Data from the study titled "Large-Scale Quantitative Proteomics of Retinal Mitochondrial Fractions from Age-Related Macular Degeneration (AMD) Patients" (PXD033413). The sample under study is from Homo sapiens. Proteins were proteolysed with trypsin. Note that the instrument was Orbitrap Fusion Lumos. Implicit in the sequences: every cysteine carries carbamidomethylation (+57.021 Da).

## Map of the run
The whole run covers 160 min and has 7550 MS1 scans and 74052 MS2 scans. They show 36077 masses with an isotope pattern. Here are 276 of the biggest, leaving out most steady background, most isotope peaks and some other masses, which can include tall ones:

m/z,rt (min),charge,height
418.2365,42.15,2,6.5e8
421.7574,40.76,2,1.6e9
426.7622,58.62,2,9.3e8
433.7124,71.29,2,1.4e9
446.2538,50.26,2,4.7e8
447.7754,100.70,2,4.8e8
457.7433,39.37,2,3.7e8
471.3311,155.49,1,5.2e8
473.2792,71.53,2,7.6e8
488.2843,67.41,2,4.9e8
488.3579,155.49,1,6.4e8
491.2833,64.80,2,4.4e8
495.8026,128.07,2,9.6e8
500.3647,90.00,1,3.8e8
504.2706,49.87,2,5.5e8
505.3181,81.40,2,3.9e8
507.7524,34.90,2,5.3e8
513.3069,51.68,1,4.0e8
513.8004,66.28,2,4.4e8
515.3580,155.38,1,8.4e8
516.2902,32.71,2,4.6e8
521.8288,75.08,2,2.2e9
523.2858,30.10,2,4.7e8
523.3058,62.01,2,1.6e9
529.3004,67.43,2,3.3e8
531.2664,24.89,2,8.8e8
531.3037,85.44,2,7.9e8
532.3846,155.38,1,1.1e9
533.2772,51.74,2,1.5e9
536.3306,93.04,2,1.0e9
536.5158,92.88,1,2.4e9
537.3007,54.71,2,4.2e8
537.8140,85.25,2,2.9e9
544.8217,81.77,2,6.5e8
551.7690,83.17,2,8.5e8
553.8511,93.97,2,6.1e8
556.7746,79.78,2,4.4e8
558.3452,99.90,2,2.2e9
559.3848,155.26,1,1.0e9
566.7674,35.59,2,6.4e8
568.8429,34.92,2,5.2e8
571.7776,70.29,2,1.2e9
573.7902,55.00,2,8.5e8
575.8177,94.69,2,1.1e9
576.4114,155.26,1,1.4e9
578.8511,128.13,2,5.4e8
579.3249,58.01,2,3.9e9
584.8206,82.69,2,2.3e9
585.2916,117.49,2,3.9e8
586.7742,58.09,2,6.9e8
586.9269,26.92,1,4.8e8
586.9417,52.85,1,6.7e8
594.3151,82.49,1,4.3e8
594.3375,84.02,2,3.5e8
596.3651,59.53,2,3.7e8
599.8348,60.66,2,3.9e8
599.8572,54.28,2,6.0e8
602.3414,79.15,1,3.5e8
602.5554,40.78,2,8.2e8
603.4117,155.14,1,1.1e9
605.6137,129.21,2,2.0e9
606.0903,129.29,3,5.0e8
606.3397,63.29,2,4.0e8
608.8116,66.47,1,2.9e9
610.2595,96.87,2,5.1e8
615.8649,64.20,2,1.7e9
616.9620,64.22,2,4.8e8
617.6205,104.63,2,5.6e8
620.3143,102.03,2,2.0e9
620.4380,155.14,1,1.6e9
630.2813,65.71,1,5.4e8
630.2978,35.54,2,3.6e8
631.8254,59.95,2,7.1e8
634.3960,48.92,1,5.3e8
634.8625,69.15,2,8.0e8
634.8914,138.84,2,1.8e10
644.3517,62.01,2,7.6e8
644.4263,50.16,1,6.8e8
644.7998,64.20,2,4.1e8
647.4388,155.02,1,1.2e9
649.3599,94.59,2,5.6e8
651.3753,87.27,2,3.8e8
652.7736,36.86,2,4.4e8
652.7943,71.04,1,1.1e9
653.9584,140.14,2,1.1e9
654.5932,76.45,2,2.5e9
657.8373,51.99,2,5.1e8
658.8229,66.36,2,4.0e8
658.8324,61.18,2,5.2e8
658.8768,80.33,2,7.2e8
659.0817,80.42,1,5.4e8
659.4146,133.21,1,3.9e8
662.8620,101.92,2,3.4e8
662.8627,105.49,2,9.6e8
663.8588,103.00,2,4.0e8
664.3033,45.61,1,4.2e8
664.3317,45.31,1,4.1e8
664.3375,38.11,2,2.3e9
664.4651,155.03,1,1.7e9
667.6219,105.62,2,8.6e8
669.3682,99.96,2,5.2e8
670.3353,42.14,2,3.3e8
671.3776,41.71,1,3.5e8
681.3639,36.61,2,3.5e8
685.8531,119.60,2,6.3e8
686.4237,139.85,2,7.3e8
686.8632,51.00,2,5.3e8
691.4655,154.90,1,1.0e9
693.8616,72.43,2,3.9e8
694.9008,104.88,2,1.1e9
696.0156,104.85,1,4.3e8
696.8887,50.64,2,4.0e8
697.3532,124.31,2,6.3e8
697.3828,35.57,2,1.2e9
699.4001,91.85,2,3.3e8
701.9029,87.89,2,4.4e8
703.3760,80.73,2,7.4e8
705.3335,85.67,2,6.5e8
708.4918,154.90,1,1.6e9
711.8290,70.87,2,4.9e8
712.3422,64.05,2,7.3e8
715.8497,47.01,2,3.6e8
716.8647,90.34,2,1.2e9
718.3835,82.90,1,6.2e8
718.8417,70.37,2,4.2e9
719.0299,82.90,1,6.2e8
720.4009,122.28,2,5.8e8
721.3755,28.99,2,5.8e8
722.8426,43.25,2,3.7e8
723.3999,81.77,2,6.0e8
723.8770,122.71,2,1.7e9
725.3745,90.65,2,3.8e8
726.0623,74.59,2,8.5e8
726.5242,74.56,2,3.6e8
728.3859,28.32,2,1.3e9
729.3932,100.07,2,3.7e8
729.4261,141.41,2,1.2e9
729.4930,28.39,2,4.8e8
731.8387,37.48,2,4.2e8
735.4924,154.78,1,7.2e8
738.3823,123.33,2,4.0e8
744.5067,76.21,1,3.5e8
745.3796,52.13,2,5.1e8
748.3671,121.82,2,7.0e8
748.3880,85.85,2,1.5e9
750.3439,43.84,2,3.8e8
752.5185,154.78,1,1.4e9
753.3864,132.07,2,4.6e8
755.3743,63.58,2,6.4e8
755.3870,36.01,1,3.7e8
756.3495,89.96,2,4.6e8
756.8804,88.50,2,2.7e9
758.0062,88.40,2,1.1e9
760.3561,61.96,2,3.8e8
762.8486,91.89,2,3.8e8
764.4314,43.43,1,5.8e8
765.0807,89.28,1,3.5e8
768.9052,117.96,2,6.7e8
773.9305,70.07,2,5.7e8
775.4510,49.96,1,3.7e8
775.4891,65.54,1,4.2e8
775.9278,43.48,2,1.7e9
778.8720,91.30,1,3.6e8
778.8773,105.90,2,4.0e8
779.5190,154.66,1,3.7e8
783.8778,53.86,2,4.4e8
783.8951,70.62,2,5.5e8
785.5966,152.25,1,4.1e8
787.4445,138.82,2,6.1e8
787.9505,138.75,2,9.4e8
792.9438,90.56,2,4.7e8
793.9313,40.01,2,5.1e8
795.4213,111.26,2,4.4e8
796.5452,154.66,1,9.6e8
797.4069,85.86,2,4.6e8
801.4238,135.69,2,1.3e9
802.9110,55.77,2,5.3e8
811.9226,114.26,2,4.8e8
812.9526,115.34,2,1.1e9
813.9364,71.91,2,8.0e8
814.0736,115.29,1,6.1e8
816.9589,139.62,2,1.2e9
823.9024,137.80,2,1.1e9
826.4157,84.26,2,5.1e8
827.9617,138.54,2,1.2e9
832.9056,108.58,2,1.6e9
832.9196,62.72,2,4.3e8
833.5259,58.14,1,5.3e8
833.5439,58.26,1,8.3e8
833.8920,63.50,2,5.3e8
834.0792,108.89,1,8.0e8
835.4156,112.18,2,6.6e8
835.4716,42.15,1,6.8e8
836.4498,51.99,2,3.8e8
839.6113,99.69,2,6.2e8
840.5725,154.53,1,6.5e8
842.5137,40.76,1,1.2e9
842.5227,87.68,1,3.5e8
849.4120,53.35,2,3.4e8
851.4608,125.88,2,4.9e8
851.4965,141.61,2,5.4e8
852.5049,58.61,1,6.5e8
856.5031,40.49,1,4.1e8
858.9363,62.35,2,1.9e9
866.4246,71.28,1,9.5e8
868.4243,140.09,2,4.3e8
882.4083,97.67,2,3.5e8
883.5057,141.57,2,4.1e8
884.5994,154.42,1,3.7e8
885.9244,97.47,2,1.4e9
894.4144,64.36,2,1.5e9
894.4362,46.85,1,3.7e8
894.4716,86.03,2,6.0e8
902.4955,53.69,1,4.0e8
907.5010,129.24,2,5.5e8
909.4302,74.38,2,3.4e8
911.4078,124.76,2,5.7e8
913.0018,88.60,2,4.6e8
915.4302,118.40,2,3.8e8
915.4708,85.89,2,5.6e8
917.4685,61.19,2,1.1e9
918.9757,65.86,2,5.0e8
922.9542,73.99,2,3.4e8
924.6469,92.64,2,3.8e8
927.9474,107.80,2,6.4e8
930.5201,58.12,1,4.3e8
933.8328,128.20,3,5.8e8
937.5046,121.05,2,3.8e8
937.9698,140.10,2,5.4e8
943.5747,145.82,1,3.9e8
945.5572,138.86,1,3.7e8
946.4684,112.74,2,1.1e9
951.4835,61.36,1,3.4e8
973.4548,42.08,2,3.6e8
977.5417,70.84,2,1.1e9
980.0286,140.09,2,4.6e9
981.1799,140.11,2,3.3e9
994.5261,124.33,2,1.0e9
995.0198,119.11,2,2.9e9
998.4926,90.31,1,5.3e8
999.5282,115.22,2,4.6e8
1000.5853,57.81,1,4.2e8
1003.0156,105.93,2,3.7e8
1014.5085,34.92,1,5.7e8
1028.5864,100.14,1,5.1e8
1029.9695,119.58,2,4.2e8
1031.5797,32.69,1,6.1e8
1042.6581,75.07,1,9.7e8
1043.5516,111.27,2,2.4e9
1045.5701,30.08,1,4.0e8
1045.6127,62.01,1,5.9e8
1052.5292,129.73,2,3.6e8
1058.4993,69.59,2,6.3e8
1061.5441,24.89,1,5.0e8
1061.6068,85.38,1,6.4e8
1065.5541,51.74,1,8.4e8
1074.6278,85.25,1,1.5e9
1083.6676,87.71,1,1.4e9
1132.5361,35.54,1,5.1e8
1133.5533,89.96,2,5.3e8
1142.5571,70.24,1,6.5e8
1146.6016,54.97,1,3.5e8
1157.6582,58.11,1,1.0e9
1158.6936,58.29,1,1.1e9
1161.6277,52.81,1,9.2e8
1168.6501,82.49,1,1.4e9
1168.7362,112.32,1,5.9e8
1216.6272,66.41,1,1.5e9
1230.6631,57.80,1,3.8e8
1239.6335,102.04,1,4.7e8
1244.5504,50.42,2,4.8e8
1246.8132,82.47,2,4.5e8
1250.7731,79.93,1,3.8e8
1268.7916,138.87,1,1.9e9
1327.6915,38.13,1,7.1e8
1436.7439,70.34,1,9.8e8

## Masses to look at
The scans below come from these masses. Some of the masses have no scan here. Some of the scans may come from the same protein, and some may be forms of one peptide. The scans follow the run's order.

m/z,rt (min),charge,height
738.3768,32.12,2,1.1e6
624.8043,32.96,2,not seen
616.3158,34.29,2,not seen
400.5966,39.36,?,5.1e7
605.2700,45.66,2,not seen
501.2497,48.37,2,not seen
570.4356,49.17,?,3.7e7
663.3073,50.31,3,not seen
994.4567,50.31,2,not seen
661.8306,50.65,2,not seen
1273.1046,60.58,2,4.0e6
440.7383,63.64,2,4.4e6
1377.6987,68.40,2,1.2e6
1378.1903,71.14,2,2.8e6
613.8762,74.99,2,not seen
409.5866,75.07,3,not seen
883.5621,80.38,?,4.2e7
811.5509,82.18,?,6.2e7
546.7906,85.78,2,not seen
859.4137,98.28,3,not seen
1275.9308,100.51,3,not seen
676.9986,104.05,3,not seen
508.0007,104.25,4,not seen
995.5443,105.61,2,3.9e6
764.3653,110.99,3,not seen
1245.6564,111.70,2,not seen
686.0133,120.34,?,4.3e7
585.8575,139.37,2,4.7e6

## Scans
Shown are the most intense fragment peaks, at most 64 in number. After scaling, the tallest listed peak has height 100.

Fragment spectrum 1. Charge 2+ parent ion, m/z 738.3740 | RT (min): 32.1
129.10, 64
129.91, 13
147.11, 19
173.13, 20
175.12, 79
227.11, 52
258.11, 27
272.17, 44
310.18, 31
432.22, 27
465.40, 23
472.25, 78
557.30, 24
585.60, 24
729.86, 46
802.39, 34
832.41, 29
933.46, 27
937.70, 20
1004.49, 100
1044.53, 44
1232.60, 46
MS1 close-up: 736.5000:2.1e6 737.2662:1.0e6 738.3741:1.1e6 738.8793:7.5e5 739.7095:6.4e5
Shortlist:
1. SRLN(deam)ATASLEQER (confidence 99%)
Identified fragments: 175.12 -> y1 | 432.22 -> y3 | 832.41 -> y7 | 933.46 -> y8 | 1004.49 -> y9 | 1232.60 -> y11 | 472.25 -> b4 | 802.39 -> b8 | 1044.53 -> b10 | 227.11 -> b2-NH3 | 729.86 -> parent-NH3²⁺ | 258.11 -> internal EQ

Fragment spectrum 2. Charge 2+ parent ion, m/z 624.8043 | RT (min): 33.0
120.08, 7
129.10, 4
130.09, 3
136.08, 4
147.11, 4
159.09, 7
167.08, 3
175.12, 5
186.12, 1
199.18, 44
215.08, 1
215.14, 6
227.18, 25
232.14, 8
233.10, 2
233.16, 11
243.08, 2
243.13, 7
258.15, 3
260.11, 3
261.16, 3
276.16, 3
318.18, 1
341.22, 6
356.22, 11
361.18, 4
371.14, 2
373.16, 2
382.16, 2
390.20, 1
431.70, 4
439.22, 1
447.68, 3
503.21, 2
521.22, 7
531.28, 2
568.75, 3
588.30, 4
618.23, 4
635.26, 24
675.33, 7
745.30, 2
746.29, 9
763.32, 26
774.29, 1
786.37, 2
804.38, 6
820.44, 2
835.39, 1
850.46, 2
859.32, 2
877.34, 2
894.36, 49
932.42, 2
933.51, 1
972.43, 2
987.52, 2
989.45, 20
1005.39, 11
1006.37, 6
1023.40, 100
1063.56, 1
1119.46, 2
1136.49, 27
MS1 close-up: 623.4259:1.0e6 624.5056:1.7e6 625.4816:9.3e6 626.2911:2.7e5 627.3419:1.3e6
Shortlist:
1. TCHSFIINEK (confidence 90%)
Identified fragments: 147.11 -> y1 | 276.16 -> y2 | 390.20 -> y3 | 850.46 -> y7 | 987.52 -> y8 | 129.10 -> y1-H2O | 130.09 -> y1-NH3 | 258.15 -> y2-H2O | 120.08 -> imm(F)
Further peaks fit a co-eluting peptide: ILEMQNCEGR, 2+, precursor 625.29. Ions: 175.12 -> y1 | 227.18 -> b2 | 232.14 -> y2 | 356.22 -> b3 | 361.18 -> y3 | 521.22 -> y4 | 635.26 -> y5 | 763.32 -> y6 | 894.36 -> y7 | 1023.40 -> y8 | 1136.49 -> y9

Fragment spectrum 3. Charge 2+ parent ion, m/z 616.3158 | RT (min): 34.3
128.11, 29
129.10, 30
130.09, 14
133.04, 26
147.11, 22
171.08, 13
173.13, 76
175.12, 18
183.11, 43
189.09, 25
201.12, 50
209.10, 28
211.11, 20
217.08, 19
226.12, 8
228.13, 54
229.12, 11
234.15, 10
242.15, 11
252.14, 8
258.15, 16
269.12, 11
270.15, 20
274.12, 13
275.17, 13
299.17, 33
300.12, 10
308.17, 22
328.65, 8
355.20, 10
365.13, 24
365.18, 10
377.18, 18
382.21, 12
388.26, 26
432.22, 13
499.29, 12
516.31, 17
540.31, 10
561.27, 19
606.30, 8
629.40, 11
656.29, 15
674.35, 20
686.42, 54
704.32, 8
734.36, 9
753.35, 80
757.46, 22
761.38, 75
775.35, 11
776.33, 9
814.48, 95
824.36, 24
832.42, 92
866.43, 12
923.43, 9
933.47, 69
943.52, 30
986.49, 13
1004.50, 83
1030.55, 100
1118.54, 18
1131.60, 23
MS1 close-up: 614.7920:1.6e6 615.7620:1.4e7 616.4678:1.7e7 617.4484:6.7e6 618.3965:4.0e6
Relative to scan 1, this peptide measures about 244.12 Da lighter. The peaks in common include scan 1's y1, y3, y7, y8 and y9. Moved by the same mass: that scan's b4 to 228.13 (b2 here).
Shortlist:
1. LNATASLEQER (confidence 99%)
Identified fragments: 175.12 -> y1 | 432.22 -> y3 | 561.27 -> y4 | 674.35 -> y5 | 761.38 -> y6 | 832.42 -> y7 | 933.47 -> y8 | 1004.50 -> y9 | 1118.54 -> y10 | 228.13 -> b2 | 299.17 -> b3 | 986.49 -> y9-H2O | 211.11 -> b2-NH3 | 382.21 -> b4-H2O
Further peaks fit a co-eluting peptide: VTSEGAGLQLQK, 2+, precursor 615.84. Ions: 147.11 -> y1 | 201.12 -> b2 | 275.17 -> y2 | 388.26 -> y3 | 516.31 -> y4 | 629.40 -> y5 | 686.42 -> y6 | 757.46 -> y7 | 814.48 -> y8 | 943.52 -> y9 | 1030.55 -> y10 | 1131.60 -> y11

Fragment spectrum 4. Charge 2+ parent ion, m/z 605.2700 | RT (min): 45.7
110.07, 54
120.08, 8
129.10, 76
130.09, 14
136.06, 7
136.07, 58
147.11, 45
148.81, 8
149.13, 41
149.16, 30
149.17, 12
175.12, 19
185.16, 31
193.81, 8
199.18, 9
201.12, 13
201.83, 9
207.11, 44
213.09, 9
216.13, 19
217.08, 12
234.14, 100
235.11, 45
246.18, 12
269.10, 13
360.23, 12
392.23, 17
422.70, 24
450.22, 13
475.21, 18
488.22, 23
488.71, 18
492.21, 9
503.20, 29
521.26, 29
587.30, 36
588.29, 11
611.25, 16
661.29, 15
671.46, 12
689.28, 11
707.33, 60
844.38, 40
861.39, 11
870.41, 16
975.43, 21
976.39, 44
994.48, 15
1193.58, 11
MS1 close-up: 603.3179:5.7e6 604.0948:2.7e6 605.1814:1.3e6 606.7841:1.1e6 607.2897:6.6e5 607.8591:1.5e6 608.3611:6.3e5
Shortlist:
1. YAMHWATDSK (confidence 99%)
Identified fragments: 147.11 -> y1 | 234.14 -> y2 | 450.22 -> y4 | 521.26 -> y5 | 707.33 -> y6 | 844.38 -> y7 | 422.70 -> y7²⁺ | 975.43 -> y8 | 488.22 -> y8²⁺ | 235.11 -> b2 | 503.20 -> b4 | 689.28 -> b5 | 976.39 -> b8 | 129.10 -> y1-H2O | 130.09 -> y1-NH3 | 216.13 -> y2-H2O | 207.11 -> a2 | 475.21 -> a4 | 217.08 -> internal TD | 269.10 -> internal MH | 110.07 -> imm(H) | 136.07 -> imm(Y)

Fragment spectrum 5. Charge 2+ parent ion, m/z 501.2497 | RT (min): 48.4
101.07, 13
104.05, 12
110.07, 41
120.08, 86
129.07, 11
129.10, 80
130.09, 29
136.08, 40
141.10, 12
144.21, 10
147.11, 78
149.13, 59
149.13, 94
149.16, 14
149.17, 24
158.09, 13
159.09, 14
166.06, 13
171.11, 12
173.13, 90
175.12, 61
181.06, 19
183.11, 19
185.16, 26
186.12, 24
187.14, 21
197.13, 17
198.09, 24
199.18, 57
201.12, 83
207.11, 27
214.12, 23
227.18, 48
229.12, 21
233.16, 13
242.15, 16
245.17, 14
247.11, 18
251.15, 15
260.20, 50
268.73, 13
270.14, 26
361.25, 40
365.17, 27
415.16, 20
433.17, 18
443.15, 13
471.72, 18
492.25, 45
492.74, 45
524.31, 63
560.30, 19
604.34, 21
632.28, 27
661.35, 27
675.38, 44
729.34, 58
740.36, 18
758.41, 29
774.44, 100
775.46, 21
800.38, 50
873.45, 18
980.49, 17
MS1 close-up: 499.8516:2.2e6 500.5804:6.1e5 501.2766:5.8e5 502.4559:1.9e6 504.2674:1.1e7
Shortlist:
1. QDSFYTLK (confidence 99%)
Identified fragments: 147.11 -> y1 | 260.20 -> y2 | 361.25 -> y3 | 524.31 -> y4 | 758.41 -> y6 | 129.10 -> y1-H2O | 130.09 -> y1-NH3 | 101.07 -> a1 | 492.25 -> parent-H2O²⁺ | 492.74 -> parent-NH3²⁺ | 120.08 -> imm(F) | 136.08 -> imm(Y)

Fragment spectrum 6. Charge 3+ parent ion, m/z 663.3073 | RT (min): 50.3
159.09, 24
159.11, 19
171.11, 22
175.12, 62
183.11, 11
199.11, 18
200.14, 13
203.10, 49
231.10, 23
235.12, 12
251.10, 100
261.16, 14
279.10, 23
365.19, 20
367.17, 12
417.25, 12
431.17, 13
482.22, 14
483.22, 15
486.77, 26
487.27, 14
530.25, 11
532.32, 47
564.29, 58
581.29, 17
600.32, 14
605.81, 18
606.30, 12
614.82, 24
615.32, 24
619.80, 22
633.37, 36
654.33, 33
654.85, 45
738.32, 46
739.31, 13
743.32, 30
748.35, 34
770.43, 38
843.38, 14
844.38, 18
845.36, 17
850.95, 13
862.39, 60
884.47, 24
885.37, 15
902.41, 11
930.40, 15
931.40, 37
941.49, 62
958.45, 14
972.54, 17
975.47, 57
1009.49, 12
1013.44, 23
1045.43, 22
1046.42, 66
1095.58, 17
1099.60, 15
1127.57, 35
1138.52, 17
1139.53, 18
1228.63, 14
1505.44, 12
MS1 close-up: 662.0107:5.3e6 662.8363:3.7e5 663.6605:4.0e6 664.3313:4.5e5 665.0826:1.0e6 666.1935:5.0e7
Shortlist:
1. NLHSGDNFQLNDSEIER (confidence 90%)
Identified fragments: 175.12 -> y1 | 417.25 -> y3 | 748.35 -> y6 | 862.39 -> y7 | 975.47 -> y8 | 365.19 -> b3 | 738.32 -> b7 | 1013.44 -> b9 | 844.38 -> y7-H2O | 845.36 -> y7-NH3 | 958.45 -> y8-NH3 | 200.14 -> a2

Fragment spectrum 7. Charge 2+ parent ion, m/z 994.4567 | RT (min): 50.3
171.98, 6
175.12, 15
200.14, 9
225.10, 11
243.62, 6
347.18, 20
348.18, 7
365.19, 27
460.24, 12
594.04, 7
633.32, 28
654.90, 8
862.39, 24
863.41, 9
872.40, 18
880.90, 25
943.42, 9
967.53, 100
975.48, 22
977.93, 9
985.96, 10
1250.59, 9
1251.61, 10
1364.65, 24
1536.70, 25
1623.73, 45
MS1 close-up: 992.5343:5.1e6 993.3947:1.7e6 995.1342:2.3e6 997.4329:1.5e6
The same neutral mass as scan 6, at another charge and at about the same time. Shared peaks include that scan's b3, y1, y7 and y8.
Shortlist:
1. NLHSGDNFQLNDSEIER (confidence 99%)
Identified fragments: 175.12 -> y1 | 633.32 -> y5 | 862.39 -> y7 | 975.48 -> y8 | 1250.59 -> y10 | 1364.65 -> y11 | 1536.70 -> y13 | 1623.73 -> y14 | 880.90 -> y15²⁺ | 365.19 -> b3 | 872.40 -> y15-NH3²⁺ | 347.18 -> b3-H2O | 200.14 -> a2 | 985.96 -> parent-NH3²⁺ | 225.10 -> internal HS | 1251.61 -> y10 13C

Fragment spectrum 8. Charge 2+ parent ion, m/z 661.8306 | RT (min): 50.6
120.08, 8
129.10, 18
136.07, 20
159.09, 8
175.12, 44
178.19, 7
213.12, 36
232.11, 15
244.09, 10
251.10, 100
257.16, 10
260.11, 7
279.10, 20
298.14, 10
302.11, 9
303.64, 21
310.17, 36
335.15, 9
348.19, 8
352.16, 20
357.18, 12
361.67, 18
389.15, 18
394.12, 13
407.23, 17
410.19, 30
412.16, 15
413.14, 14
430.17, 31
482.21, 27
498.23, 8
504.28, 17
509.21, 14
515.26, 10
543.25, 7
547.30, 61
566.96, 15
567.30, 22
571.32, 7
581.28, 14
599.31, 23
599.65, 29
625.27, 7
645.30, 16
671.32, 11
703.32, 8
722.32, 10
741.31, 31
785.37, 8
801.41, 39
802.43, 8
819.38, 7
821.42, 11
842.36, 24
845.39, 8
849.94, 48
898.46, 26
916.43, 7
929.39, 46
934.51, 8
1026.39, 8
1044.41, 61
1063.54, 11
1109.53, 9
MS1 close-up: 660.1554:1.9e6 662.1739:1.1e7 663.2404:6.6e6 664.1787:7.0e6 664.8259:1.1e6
Shortlist:
1. AAAPGPCPPPPPPP (confidence 90%)
Identified fragments: 213.12 -> y2 | 310.17 -> y3 | 407.23 -> y4 | 504.28 -> y5 | 1109.53 -> y11 | 625.27 -> b7 | 722.32 -> b8 | 819.38 -> b9 | 916.43 -> b10

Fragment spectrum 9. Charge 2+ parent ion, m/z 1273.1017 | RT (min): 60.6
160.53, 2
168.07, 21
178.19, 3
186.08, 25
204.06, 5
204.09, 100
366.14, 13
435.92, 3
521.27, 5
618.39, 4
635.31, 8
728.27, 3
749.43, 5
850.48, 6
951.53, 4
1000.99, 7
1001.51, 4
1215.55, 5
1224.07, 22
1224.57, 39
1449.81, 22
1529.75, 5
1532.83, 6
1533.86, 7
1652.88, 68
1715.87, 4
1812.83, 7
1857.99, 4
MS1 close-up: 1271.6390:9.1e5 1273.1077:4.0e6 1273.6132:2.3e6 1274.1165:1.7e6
Shortlist:
1. LAVTN(HexNAc3Hex3)TTMTGTVLK (confidence 90%)
Identified fragments: 618.39 -> y6 | 749.43 -> y7 | 850.48 -> y8 | 951.53 -> y9 | 168.07 -> oxonium HexNAc-2H2O | 186.08 -> oxonium HexNAc-H2O | 204.09 -> oxonium HexNAc | 366.14 -> oxonium HexHexNAc | 1449.81 -> Y0 | 1652.88 -> Y1

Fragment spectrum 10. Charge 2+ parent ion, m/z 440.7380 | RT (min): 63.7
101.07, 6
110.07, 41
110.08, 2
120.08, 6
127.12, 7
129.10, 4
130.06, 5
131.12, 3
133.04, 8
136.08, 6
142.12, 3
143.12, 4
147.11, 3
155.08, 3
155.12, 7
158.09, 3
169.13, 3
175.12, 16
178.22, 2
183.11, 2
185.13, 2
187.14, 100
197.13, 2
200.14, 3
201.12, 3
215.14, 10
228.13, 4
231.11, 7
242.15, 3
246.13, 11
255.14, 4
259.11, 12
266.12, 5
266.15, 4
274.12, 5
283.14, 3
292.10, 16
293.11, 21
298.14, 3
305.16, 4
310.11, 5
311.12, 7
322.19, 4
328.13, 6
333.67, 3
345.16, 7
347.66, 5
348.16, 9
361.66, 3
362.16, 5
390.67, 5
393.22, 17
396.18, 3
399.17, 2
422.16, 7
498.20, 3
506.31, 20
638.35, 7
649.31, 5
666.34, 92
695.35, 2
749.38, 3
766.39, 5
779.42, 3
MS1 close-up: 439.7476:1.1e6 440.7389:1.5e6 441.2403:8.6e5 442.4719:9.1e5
Shortlist:
1. TICLAFR (confidence 99%)
Identified fragments: 175.12 -> y1 | 322.19 -> y2 | 393.22 -> y3 | 506.31 -> y4 | 666.34 -> y5 | 333.67 -> y5²⁺ | 779.42 -> y6 | 215.14 -> b2 | 158.09 -> y1-NH3 | 305.16 -> y2-NH3 | 649.31 -> y5-NH3 | 197.13 -> b2-H2O | 187.14 -> a2 | 185.13 -> internal LA | 246.13 -> internal IC-CO | 274.12 -> internal IC | 345.16 -> internal CLA | 120.08 -> imm(F) | 133.04 -> imm(C(cam))

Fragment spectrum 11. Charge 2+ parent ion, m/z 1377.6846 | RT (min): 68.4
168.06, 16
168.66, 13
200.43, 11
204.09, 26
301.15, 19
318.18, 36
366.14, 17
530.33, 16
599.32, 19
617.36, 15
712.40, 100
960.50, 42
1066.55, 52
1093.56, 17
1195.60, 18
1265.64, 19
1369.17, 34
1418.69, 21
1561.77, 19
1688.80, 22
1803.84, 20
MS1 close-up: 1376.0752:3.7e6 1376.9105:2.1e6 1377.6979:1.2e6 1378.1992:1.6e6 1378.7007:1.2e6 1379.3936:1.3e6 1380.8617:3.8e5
Shortlist:
1. KGDGLQLPAADGAAASNAADSANASLVNGK (confidence 90%)
Identified fragments: 318.18 -> y3 | 530.33 -> y5 | 617.36 -> y6 | 960.50 -> y10 | 1418.69 -> y15 | 1688.80 -> y19 | 1803.84 -> y20 | 301.15 -> b3 | 599.32 -> b6 | 712.40 -> b7 | 1066.55 -> b11 | 1265.64 -> b14 | 1369.17 -> parent-NH3²⁺

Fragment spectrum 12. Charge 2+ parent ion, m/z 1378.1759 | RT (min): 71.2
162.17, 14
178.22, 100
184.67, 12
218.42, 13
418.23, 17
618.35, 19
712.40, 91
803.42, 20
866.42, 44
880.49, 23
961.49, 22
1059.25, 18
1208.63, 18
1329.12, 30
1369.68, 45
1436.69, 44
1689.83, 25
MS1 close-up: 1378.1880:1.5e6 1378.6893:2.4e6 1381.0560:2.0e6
Shortlist:
1. KGDGLQLPAADGAAASNAADSANASLVN(deam)GK (confidence 50%)
Identified fragments: 418.23 -> y4 | 618.35 -> y6 | 803.42 -> y8 | 961.49 -> y10 | 1689.83 -> y19 | 712.40 -> b7 | 880.49 -> b9 | 1369.68 -> parent-NH3²⁺

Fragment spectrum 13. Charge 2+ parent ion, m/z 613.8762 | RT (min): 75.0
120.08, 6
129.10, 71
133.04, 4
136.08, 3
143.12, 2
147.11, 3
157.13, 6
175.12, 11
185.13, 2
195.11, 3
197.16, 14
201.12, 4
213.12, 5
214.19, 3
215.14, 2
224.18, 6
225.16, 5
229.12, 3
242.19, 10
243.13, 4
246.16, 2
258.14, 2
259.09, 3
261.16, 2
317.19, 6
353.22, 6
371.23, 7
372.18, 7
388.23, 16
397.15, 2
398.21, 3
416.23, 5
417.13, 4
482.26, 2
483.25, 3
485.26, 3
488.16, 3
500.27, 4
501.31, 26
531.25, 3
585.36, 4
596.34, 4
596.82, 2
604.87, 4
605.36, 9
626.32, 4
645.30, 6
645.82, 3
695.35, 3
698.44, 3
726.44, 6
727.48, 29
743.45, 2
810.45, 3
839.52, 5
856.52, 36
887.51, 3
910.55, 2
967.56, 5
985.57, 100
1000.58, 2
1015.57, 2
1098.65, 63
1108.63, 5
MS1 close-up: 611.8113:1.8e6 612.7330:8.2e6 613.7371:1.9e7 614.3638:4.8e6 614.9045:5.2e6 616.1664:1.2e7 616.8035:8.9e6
Shortlist:
1. KLEELLLAAAR (confidence 99%)
Identified fragments: 175.12 -> y1 | 246.16 -> y2 | 317.19 -> y3 | 388.23 -> y4 | 501.31 -> y5 | 727.48 -> y7 | 856.52 -> y8 | 985.57 -> y9 | 1098.65 -> y10 | 242.19 -> b2 | 371.23 -> b3 | 500.27 -> b4 | 726.44 -> b6 | 839.52 -> b7 | 910.55 -> b8 | 967.56 -> y9-H2O | 224.18 -> b2-H2O | 225.16 -> b2-NH3 | 353.22 -> b3-H2O | 482.26 -> b4-H2O | 483.25 -> b4-NH3 | 214.19 -> a2 | 698.44 -> a6 | 604.87 -> parent-H2O²⁺ | 605.36 -> parent-NH3²⁺ | 157.13 -> internal LA-CO | 185.13 -> internal LA | 215.14 -> internal LE-CO | 243.13 -> internal LE | 259.09 -> internal EE | 372.18 -> internal LEE | 485.26 -> internal LEEL

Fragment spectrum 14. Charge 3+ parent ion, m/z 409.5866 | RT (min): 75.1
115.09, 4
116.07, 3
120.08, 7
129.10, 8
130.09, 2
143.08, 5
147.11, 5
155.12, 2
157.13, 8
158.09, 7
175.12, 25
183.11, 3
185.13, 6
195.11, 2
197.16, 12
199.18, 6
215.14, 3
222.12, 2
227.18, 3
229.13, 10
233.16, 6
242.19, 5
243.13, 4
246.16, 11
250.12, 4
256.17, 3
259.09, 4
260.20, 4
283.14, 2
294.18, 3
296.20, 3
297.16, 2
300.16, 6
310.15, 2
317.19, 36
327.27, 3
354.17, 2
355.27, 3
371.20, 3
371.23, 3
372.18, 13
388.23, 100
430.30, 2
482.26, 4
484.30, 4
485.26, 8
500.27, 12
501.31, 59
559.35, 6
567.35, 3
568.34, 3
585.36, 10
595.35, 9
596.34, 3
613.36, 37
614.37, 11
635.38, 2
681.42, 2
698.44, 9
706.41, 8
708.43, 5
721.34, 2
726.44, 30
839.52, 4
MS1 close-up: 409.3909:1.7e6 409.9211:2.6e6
Same neutral mass as scan 13, in a different charge state and at about the same time. Shared peaks include scan 13's b4, b6, b7, y1, y2, y3, y4 and y5.
Shortlist:
1. KLEELLLAAAR (confidence 99%)
Identified fragments: 175.12 -> y1 | 246.16 -> y2 | 317.19 -> y3 | 388.23 -> y4 | 501.31 -> y5 | 242.19 -> b2 | 371.23 -> b3 | 500.27 -> b4 | 613.36 -> b5 | 726.44 -> b6 | 839.52 -> b7 | 158.09 -> y1-NH3 | 229.13 -> y2-NH3 | 300.16 -> y3-NH3 | 371.20 -> y4-NH3 | 482.26 -> b4-H2O | 595.35 -> b5-H2O | 708.43 -> b6-H2O | 585.36 -> a5 | 698.44 -> a6 | 115.09 -> internal AA-CO | 143.08 -> internal AA | 157.13 -> internal LA-CO | 185.13 -> internal LA | 199.18 -> internal LL-CO | 215.14 -> internal LE-CO | 227.18 -> internal LL | 243.13 -> internal LE | 256.17 -> internal LAA | 259.09 -> internal EE | 354.17 -> internal LEE-H2O | 372.18 -> internal LEE | 485.26 -> internal LEEL

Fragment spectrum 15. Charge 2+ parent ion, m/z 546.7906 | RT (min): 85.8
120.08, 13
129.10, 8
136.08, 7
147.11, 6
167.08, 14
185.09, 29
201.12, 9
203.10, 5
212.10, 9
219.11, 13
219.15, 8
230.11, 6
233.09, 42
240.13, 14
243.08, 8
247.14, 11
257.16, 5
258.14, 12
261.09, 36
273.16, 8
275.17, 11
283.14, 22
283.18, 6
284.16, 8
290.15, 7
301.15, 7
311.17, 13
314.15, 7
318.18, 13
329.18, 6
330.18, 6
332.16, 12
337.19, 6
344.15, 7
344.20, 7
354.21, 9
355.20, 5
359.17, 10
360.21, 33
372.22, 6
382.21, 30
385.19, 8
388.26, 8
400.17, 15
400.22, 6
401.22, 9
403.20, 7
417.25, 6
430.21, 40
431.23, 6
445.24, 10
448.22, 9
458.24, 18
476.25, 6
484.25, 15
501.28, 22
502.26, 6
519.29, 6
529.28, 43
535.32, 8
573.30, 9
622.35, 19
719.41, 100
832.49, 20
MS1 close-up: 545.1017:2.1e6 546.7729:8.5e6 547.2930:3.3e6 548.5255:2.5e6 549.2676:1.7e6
Shortlist:
1. EMLPSFLQK (confidence 99%)
Identified fragments: 147.11 -> y1 | 275.17 -> y2 | 388.26 -> y3 | 535.32 -> y4 | 622.35 -> y5 | 719.41 -> y6 | 360.21 -> y6²⁺ | 832.49 -> y7 | 261.09 -> b2 | 129.10 -> y1-H2O | 257.16 -> y2-H2O | 258.14 -> y2-NH3 | 243.08 -> b2-H2O | 233.09 -> a2 | 314.15 -> internal PSF-H2O | 332.16 -> internal PSF | 445.24 -> internal LPSF | 476.25 -> internal SFLQ | 573.30 -> internal PSFLQ | 120.08 -> imm(F)

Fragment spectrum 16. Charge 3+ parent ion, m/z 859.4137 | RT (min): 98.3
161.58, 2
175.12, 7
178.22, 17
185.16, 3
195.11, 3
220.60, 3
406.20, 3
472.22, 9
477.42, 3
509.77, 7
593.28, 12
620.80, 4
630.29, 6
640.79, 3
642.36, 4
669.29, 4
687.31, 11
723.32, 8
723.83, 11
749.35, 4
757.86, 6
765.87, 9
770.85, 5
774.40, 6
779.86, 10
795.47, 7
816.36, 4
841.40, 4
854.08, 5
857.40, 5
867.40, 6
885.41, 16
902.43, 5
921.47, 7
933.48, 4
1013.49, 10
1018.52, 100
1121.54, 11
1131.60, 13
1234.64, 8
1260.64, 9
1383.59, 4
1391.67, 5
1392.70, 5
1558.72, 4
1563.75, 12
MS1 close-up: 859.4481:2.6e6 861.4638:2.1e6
Shortlist:
1. ERADGTGPTKGDMEIPFEEVLER (confidence 99%)
Identified fragments: 175.12 -> y1 | 774.40 -> y6 | 921.47 -> y7 | 1018.52 -> y8 | 509.77 -> y8²⁺ | 1131.60 -> y9 | 1260.64 -> y10 | 1391.67 -> y11 | 1563.75 -> y13 | 472.22 -> b4 | 630.29 -> b6 | 687.31 -> b7 | 885.41 -> b9 | 1013.49 -> b10 | 593.28 -> b12²⁺ | 723.32 -> b14²⁺ | 1558.72 -> b15 | 779.86 -> b15²⁺ | 669.29 -> b7-H2O | 867.40 -> b9-H2O | 770.85 -> b15-H2O²⁺

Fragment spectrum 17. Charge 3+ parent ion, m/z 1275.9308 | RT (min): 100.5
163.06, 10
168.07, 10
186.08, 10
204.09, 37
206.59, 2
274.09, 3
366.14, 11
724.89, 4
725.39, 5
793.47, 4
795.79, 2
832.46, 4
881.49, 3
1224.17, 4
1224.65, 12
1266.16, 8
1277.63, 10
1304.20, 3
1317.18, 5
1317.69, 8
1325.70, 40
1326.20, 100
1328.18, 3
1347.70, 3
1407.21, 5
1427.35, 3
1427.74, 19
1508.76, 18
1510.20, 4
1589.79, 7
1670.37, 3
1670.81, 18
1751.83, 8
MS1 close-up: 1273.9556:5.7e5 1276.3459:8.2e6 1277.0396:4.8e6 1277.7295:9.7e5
Shortlist: unassigned

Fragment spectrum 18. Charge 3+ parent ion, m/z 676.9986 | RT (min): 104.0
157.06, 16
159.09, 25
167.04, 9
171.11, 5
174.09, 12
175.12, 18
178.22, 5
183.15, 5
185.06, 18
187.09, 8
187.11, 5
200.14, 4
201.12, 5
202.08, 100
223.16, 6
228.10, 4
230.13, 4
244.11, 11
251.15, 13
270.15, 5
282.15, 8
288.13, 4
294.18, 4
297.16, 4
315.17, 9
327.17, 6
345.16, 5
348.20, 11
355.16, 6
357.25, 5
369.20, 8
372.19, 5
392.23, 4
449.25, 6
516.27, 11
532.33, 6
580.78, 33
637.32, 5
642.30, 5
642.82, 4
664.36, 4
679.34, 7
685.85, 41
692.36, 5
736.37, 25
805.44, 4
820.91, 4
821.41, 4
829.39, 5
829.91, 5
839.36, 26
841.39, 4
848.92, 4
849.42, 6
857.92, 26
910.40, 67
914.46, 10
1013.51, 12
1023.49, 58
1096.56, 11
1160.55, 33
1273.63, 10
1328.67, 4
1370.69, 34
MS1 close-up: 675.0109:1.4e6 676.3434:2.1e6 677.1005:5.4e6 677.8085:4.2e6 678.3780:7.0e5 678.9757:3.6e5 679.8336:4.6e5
Shortlist:
1. SNLGWTPLHLACYFGHR (confidence 99%)
Identified fragments: 175.12 -> y1 | 369.20 -> y3 | 516.27 -> y4 | 679.34 -> y5 | 839.36 -> y6 | 910.40 -> y7 | 1023.49 -> y8 | 1160.55 -> y9 | 580.78 -> y9²⁺ | 1273.63 -> y10 | 637.32 -> y10²⁺ | 1370.69 -> y11 | 685.85 -> y11²⁺ | 736.37 -> y12²⁺ | 857.92 -> y14²⁺ | 914.46 -> y15²⁺ | 202.08 -> b2 | 315.17 -> b3 | 372.19 -> b4 | 848.92 -> y14-H2O²⁺ | 185.06 -> b2-NH3 | 297.16 -> b3-H2O | 355.16 -> b4-NH3 | 174.09 -> a2 | 171.11 -> internal LG | 223.16 -> internal LH-CO | 244.11 -> internal GW | 251.15 -> internal LH | 288.13 -> internal WT | 345.16 -> internal GWT | 348.20 -> internal PLH | 449.25 -> internal TPLH | 532.33 -> internal PLHLA | 159.09 -> imm(W) | 849.42 -> y14-H2O²⁺ 13C

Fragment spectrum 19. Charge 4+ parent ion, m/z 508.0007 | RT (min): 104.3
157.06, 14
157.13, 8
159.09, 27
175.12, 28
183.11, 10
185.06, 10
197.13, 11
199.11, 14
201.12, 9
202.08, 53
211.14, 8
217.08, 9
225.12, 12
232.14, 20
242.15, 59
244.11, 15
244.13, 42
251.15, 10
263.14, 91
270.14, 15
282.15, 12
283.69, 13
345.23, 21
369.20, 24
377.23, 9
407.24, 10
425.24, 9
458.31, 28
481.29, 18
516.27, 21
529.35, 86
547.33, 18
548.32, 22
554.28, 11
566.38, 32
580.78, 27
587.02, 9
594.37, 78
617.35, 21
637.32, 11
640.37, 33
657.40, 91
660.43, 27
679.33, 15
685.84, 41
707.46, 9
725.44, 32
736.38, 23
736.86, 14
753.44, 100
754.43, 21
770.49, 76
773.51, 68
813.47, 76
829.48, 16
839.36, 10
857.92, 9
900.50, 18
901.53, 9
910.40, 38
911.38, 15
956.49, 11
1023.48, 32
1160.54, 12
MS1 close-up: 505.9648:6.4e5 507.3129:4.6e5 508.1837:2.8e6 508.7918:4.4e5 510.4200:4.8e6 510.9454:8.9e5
The same neutral mass as scan 18, at another charge and at about the same time. Shared peaks include scan 18's y6, y7, y8, y9, y9²⁺, y10²⁺, y11²⁺ and y14²⁺.
Shortlist:
1. SNLGWTPLHLACYFGHR (confidence 99%)
Identified fragments: 175.12 -> y1 | 369.20 -> y3 | 516.27 -> y4 | 679.33 -> y5 | 839.36 -> y6 | 910.40 -> y7 | 1023.48 -> y8 | 1160.54 -> y9 | 580.78 -> y9²⁺ | 637.32 -> y10²⁺ | 685.84 -> y11²⁺ | 857.92 -> y14²⁺ | 202.08 -> b2 | 185.06 -> b2-NH3 | 159.09 -> imm(W)
Further peaks fit a co-eluting peptide: SGVLQALLGR, 2+, precursor 507.31. Ions: 232.14 -> y2 | 244.13 -> b3 | 345.23 -> y3 | 458.31 -> y4 | 529.35 -> y5 | 657.40 -> y6 | 770.49 -> y7

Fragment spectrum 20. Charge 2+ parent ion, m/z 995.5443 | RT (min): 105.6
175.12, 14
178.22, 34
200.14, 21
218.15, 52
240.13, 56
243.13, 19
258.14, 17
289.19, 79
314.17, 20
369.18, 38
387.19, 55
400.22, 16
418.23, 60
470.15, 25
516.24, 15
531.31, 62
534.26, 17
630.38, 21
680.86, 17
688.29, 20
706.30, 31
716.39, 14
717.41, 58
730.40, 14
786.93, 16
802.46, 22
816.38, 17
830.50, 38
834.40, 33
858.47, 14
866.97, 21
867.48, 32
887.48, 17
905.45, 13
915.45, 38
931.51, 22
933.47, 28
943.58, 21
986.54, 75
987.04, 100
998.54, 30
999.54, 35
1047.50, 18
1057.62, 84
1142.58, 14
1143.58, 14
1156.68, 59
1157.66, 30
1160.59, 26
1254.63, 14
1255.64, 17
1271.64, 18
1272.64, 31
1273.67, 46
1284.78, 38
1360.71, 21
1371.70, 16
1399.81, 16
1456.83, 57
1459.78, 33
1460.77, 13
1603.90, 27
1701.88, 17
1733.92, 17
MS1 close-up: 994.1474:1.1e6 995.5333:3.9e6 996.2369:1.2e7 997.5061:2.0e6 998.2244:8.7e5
Shortlist:
1. EKEFGDKVNLLSVLEAAK (confidence 99%)
Identified fragments: 218.15 -> y2 | 289.19 -> y3 | 418.23 -> y4 | 531.31 -> y5 | 630.38 -> y6 | 717.41 -> y7 | 830.50 -> y8 | 943.58 -> y9 | 1057.62 -> y10 | 1156.68 -> y11 | 1284.78 -> y12 | 1399.81 -> y13 | 1456.83 -> y14 | 1603.90 -> y15 | 802.46 -> y15²⁺ | 866.97 -> y16²⁺ | 258.14 -> b2 | 387.19 -> b3 | 534.26 -> b4 | 706.30 -> b6 | 834.40 -> b7 | 933.47 -> b8 | 1047.50 -> b9 | 1160.59 -> b10 | 1273.67 -> b11 | 1360.71 -> b12 | 680.86 -> b12²⁺ | 1459.78 -> b13 | 730.40 -> b13²⁺ | 786.93 -> b14²⁺ | 1701.88 -> b15 | 200.14 -> y2-H2O | 400.22 -> y4-H2O | 858.47 -> y16-NH3²⁺ | 240.13 -> b2-H2O | 369.18 -> b3-H2O | 516.24 -> b4-H2O | 688.29 -> b6-H2O | 816.38 -> b7-H2O | 915.45 -> b8-H2O | 1142.58 -> b10-H2O | 1143.58 -> b10-NH3 | 1255.64 -> b11-H2O | 986.54 -> parent-H2O²⁺ | 987.04 -> parent-NH3²⁺ | 243.13 -> internal LE | 314.17 -> internal LEA | 867.48 -> y16²⁺ 13C

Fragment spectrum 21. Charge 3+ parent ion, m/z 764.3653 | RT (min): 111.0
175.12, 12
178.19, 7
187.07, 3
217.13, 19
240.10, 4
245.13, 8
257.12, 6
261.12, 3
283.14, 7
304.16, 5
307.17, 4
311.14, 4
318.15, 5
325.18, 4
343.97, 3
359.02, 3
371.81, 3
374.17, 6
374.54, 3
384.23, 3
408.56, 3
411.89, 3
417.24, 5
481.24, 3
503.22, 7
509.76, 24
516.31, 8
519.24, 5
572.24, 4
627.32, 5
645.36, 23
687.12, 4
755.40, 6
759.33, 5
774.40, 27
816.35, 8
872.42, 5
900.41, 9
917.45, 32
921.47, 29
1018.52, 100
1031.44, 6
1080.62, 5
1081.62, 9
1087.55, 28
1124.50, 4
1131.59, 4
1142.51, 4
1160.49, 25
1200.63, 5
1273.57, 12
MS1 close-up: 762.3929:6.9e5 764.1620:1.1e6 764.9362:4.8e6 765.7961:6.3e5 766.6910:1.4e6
Compared with scan 16, the neutral mass is about 285.15 Da lighter. Recurring here: scan 16's y1, y6, y7, y8 and y8²⁺. Moved by the same mass: scan 16's b4 to 187.07 (b2 here), b15 to 1273.57 (b13 here).
Shortlist:
1. ADGTGPTKGDMEIPFEEVLER (confidence 99%)
Identified fragments: 175.12 -> y1 | 304.16 -> y2 | 417.24 -> y3 | 516.31 -> y4 | 645.36 -> y5 | 774.40 -> y6 | 921.47 -> y7 | 1018.52 -> y8 | 509.76 -> y8²⁺ | 187.07 -> b2 | 900.41 -> b10 | 1031.44 -> b11 | 1160.49 -> b12 | 1273.57 -> b13 | 572.24 -> b12-NH3²⁺ | 217.13 -> internal PF-CO | 245.13 -> internal PF | 374.17 -> internal MEI | 384.23 -> internal GPTK | 503.22 -> internal PFEE

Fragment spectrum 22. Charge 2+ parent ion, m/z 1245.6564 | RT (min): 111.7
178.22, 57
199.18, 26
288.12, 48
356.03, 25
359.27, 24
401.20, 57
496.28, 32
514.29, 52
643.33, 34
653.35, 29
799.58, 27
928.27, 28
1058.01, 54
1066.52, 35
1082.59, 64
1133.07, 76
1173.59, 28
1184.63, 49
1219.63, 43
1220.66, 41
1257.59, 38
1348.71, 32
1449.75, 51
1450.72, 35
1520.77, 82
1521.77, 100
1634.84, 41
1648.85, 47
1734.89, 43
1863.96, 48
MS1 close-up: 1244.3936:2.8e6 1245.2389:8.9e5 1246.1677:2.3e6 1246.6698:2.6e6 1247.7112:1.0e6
Shortlist:
1. ILSEALETLATEHHELEQSLVK (confidence 90%)
Identified fragments: 359.27 -> y3 | 1082.59 -> y9 | 1219.63 -> y10 | 1348.71 -> y11 | 1449.75 -> y12 | 1520.77 -> y13 | 1734.89 -> y15 | 1863.96 -> y16 | 514.29 -> b5 | 1066.52 -> b19²⁺ | 496.28 -> b5-H2O | 1058.01 -> b19-NH3²⁺ | 199.18 -> a2 | 288.12 -> internal SEA | 401.20 -> internal LSEA | 1521.77 -> y13 13C

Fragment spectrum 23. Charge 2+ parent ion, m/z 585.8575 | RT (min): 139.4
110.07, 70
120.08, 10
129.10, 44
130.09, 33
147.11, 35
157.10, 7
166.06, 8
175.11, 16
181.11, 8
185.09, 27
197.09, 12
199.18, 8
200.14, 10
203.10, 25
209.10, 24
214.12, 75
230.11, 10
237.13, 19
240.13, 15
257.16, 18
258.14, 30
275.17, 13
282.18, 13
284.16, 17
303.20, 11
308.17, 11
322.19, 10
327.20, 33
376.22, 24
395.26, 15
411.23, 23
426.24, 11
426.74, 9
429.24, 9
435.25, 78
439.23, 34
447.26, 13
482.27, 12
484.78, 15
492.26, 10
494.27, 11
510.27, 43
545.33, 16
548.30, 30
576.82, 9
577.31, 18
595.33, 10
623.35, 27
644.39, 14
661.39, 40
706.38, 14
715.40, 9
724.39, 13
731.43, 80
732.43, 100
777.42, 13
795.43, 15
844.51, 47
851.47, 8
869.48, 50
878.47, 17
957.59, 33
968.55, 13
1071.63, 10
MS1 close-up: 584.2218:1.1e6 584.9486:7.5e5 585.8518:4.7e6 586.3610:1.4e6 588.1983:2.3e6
Shortlist:
1. VNLLSVLE(me)AAK (confidence 55%)
Identified fragments: 147.11 -> y1 | 545.33 -> y5 | 644.39 -> y6 | 731.43 -> y7 | 844.51 -> y8 | 957.59 -> y9 | 1071.63 -> y10 | 214.12 -> b2 | 327.20 -> b3 | 129.10 -> y1-H2O | 130.09 -> y1-NH3 | 200.14 -> y2-H2O | 197.09 -> b2-NH3

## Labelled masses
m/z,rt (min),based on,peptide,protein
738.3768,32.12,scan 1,SRLN(deam)ATASLEQER,WFS1
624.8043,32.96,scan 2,TCHSFIINEK,EIF3CL (or a close relative)
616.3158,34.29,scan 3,LNATASLEQER,WFS1
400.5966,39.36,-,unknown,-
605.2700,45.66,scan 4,YAMHWATDSK,GNB3
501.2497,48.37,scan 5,QDSFYTLK,RAB31
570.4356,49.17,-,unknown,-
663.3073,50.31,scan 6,NLHSGDNFQLNDSEIER,OSBPL8
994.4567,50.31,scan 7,NLHSGDNFQLNDSEIER,OSBPL8
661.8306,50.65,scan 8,AAAPGPCPPPPPPP,GPNMB
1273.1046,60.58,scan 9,LAVTN(HexNAc3Hex3)TTMTGTVLK,STIM1
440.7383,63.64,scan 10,TICLAFR,ATP2B1
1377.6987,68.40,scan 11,KGDGLQLPAADGAAASNAADSANASLVNGK,ATP2B2
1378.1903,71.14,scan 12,KGDGLQLPAADGAAASNAADSANASLVN(deam)GK (only a guess),"ATP2B2, if the peptide is right"
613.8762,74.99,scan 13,KLEELLLAAAR,OSBPL1A
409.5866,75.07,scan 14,KLEELLLAAAR,OSBPL1A
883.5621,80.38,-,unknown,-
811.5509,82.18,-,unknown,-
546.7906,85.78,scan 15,EMLPSFLQK,OSBPL1A
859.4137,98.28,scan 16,ERADGTGPTKGDMEIPFEEVLER,WFS1
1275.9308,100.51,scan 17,unknown,-
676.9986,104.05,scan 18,SNLGWTPLHLACYFGHR,OSBPL1A
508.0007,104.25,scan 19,SNLGWTPLHLACYFGHR,OSBPL1A
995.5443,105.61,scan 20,EKEFGDKVNLLSVLEAAK,PRXL2A
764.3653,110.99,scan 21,ADGTGPTKGDMEIPFEEVLER,WFS1
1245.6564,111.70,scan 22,ILSEALETLATEHHELEQSLVK,OSBPL1A
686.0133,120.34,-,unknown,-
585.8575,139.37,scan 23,VNLLSVLE(me)AAK (uncertain),"PRXL2A, if the peptide is right"

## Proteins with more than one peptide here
- Scans 1, 3, 16 and 21: 4 peptides of Wolframin (WFS1, O76024). These scans cover residues 25-37 and 72-94 of its 890 residues.
- Scans 13, 14, 15, 18, 19 and 22: 4 peptides of Oxysterol-binding protein-related protein 1 (OSBPL1A, Q9BXW6). These scans cover residues 45-61, 140-150, 392-400 and 442-463 of its 950 residues.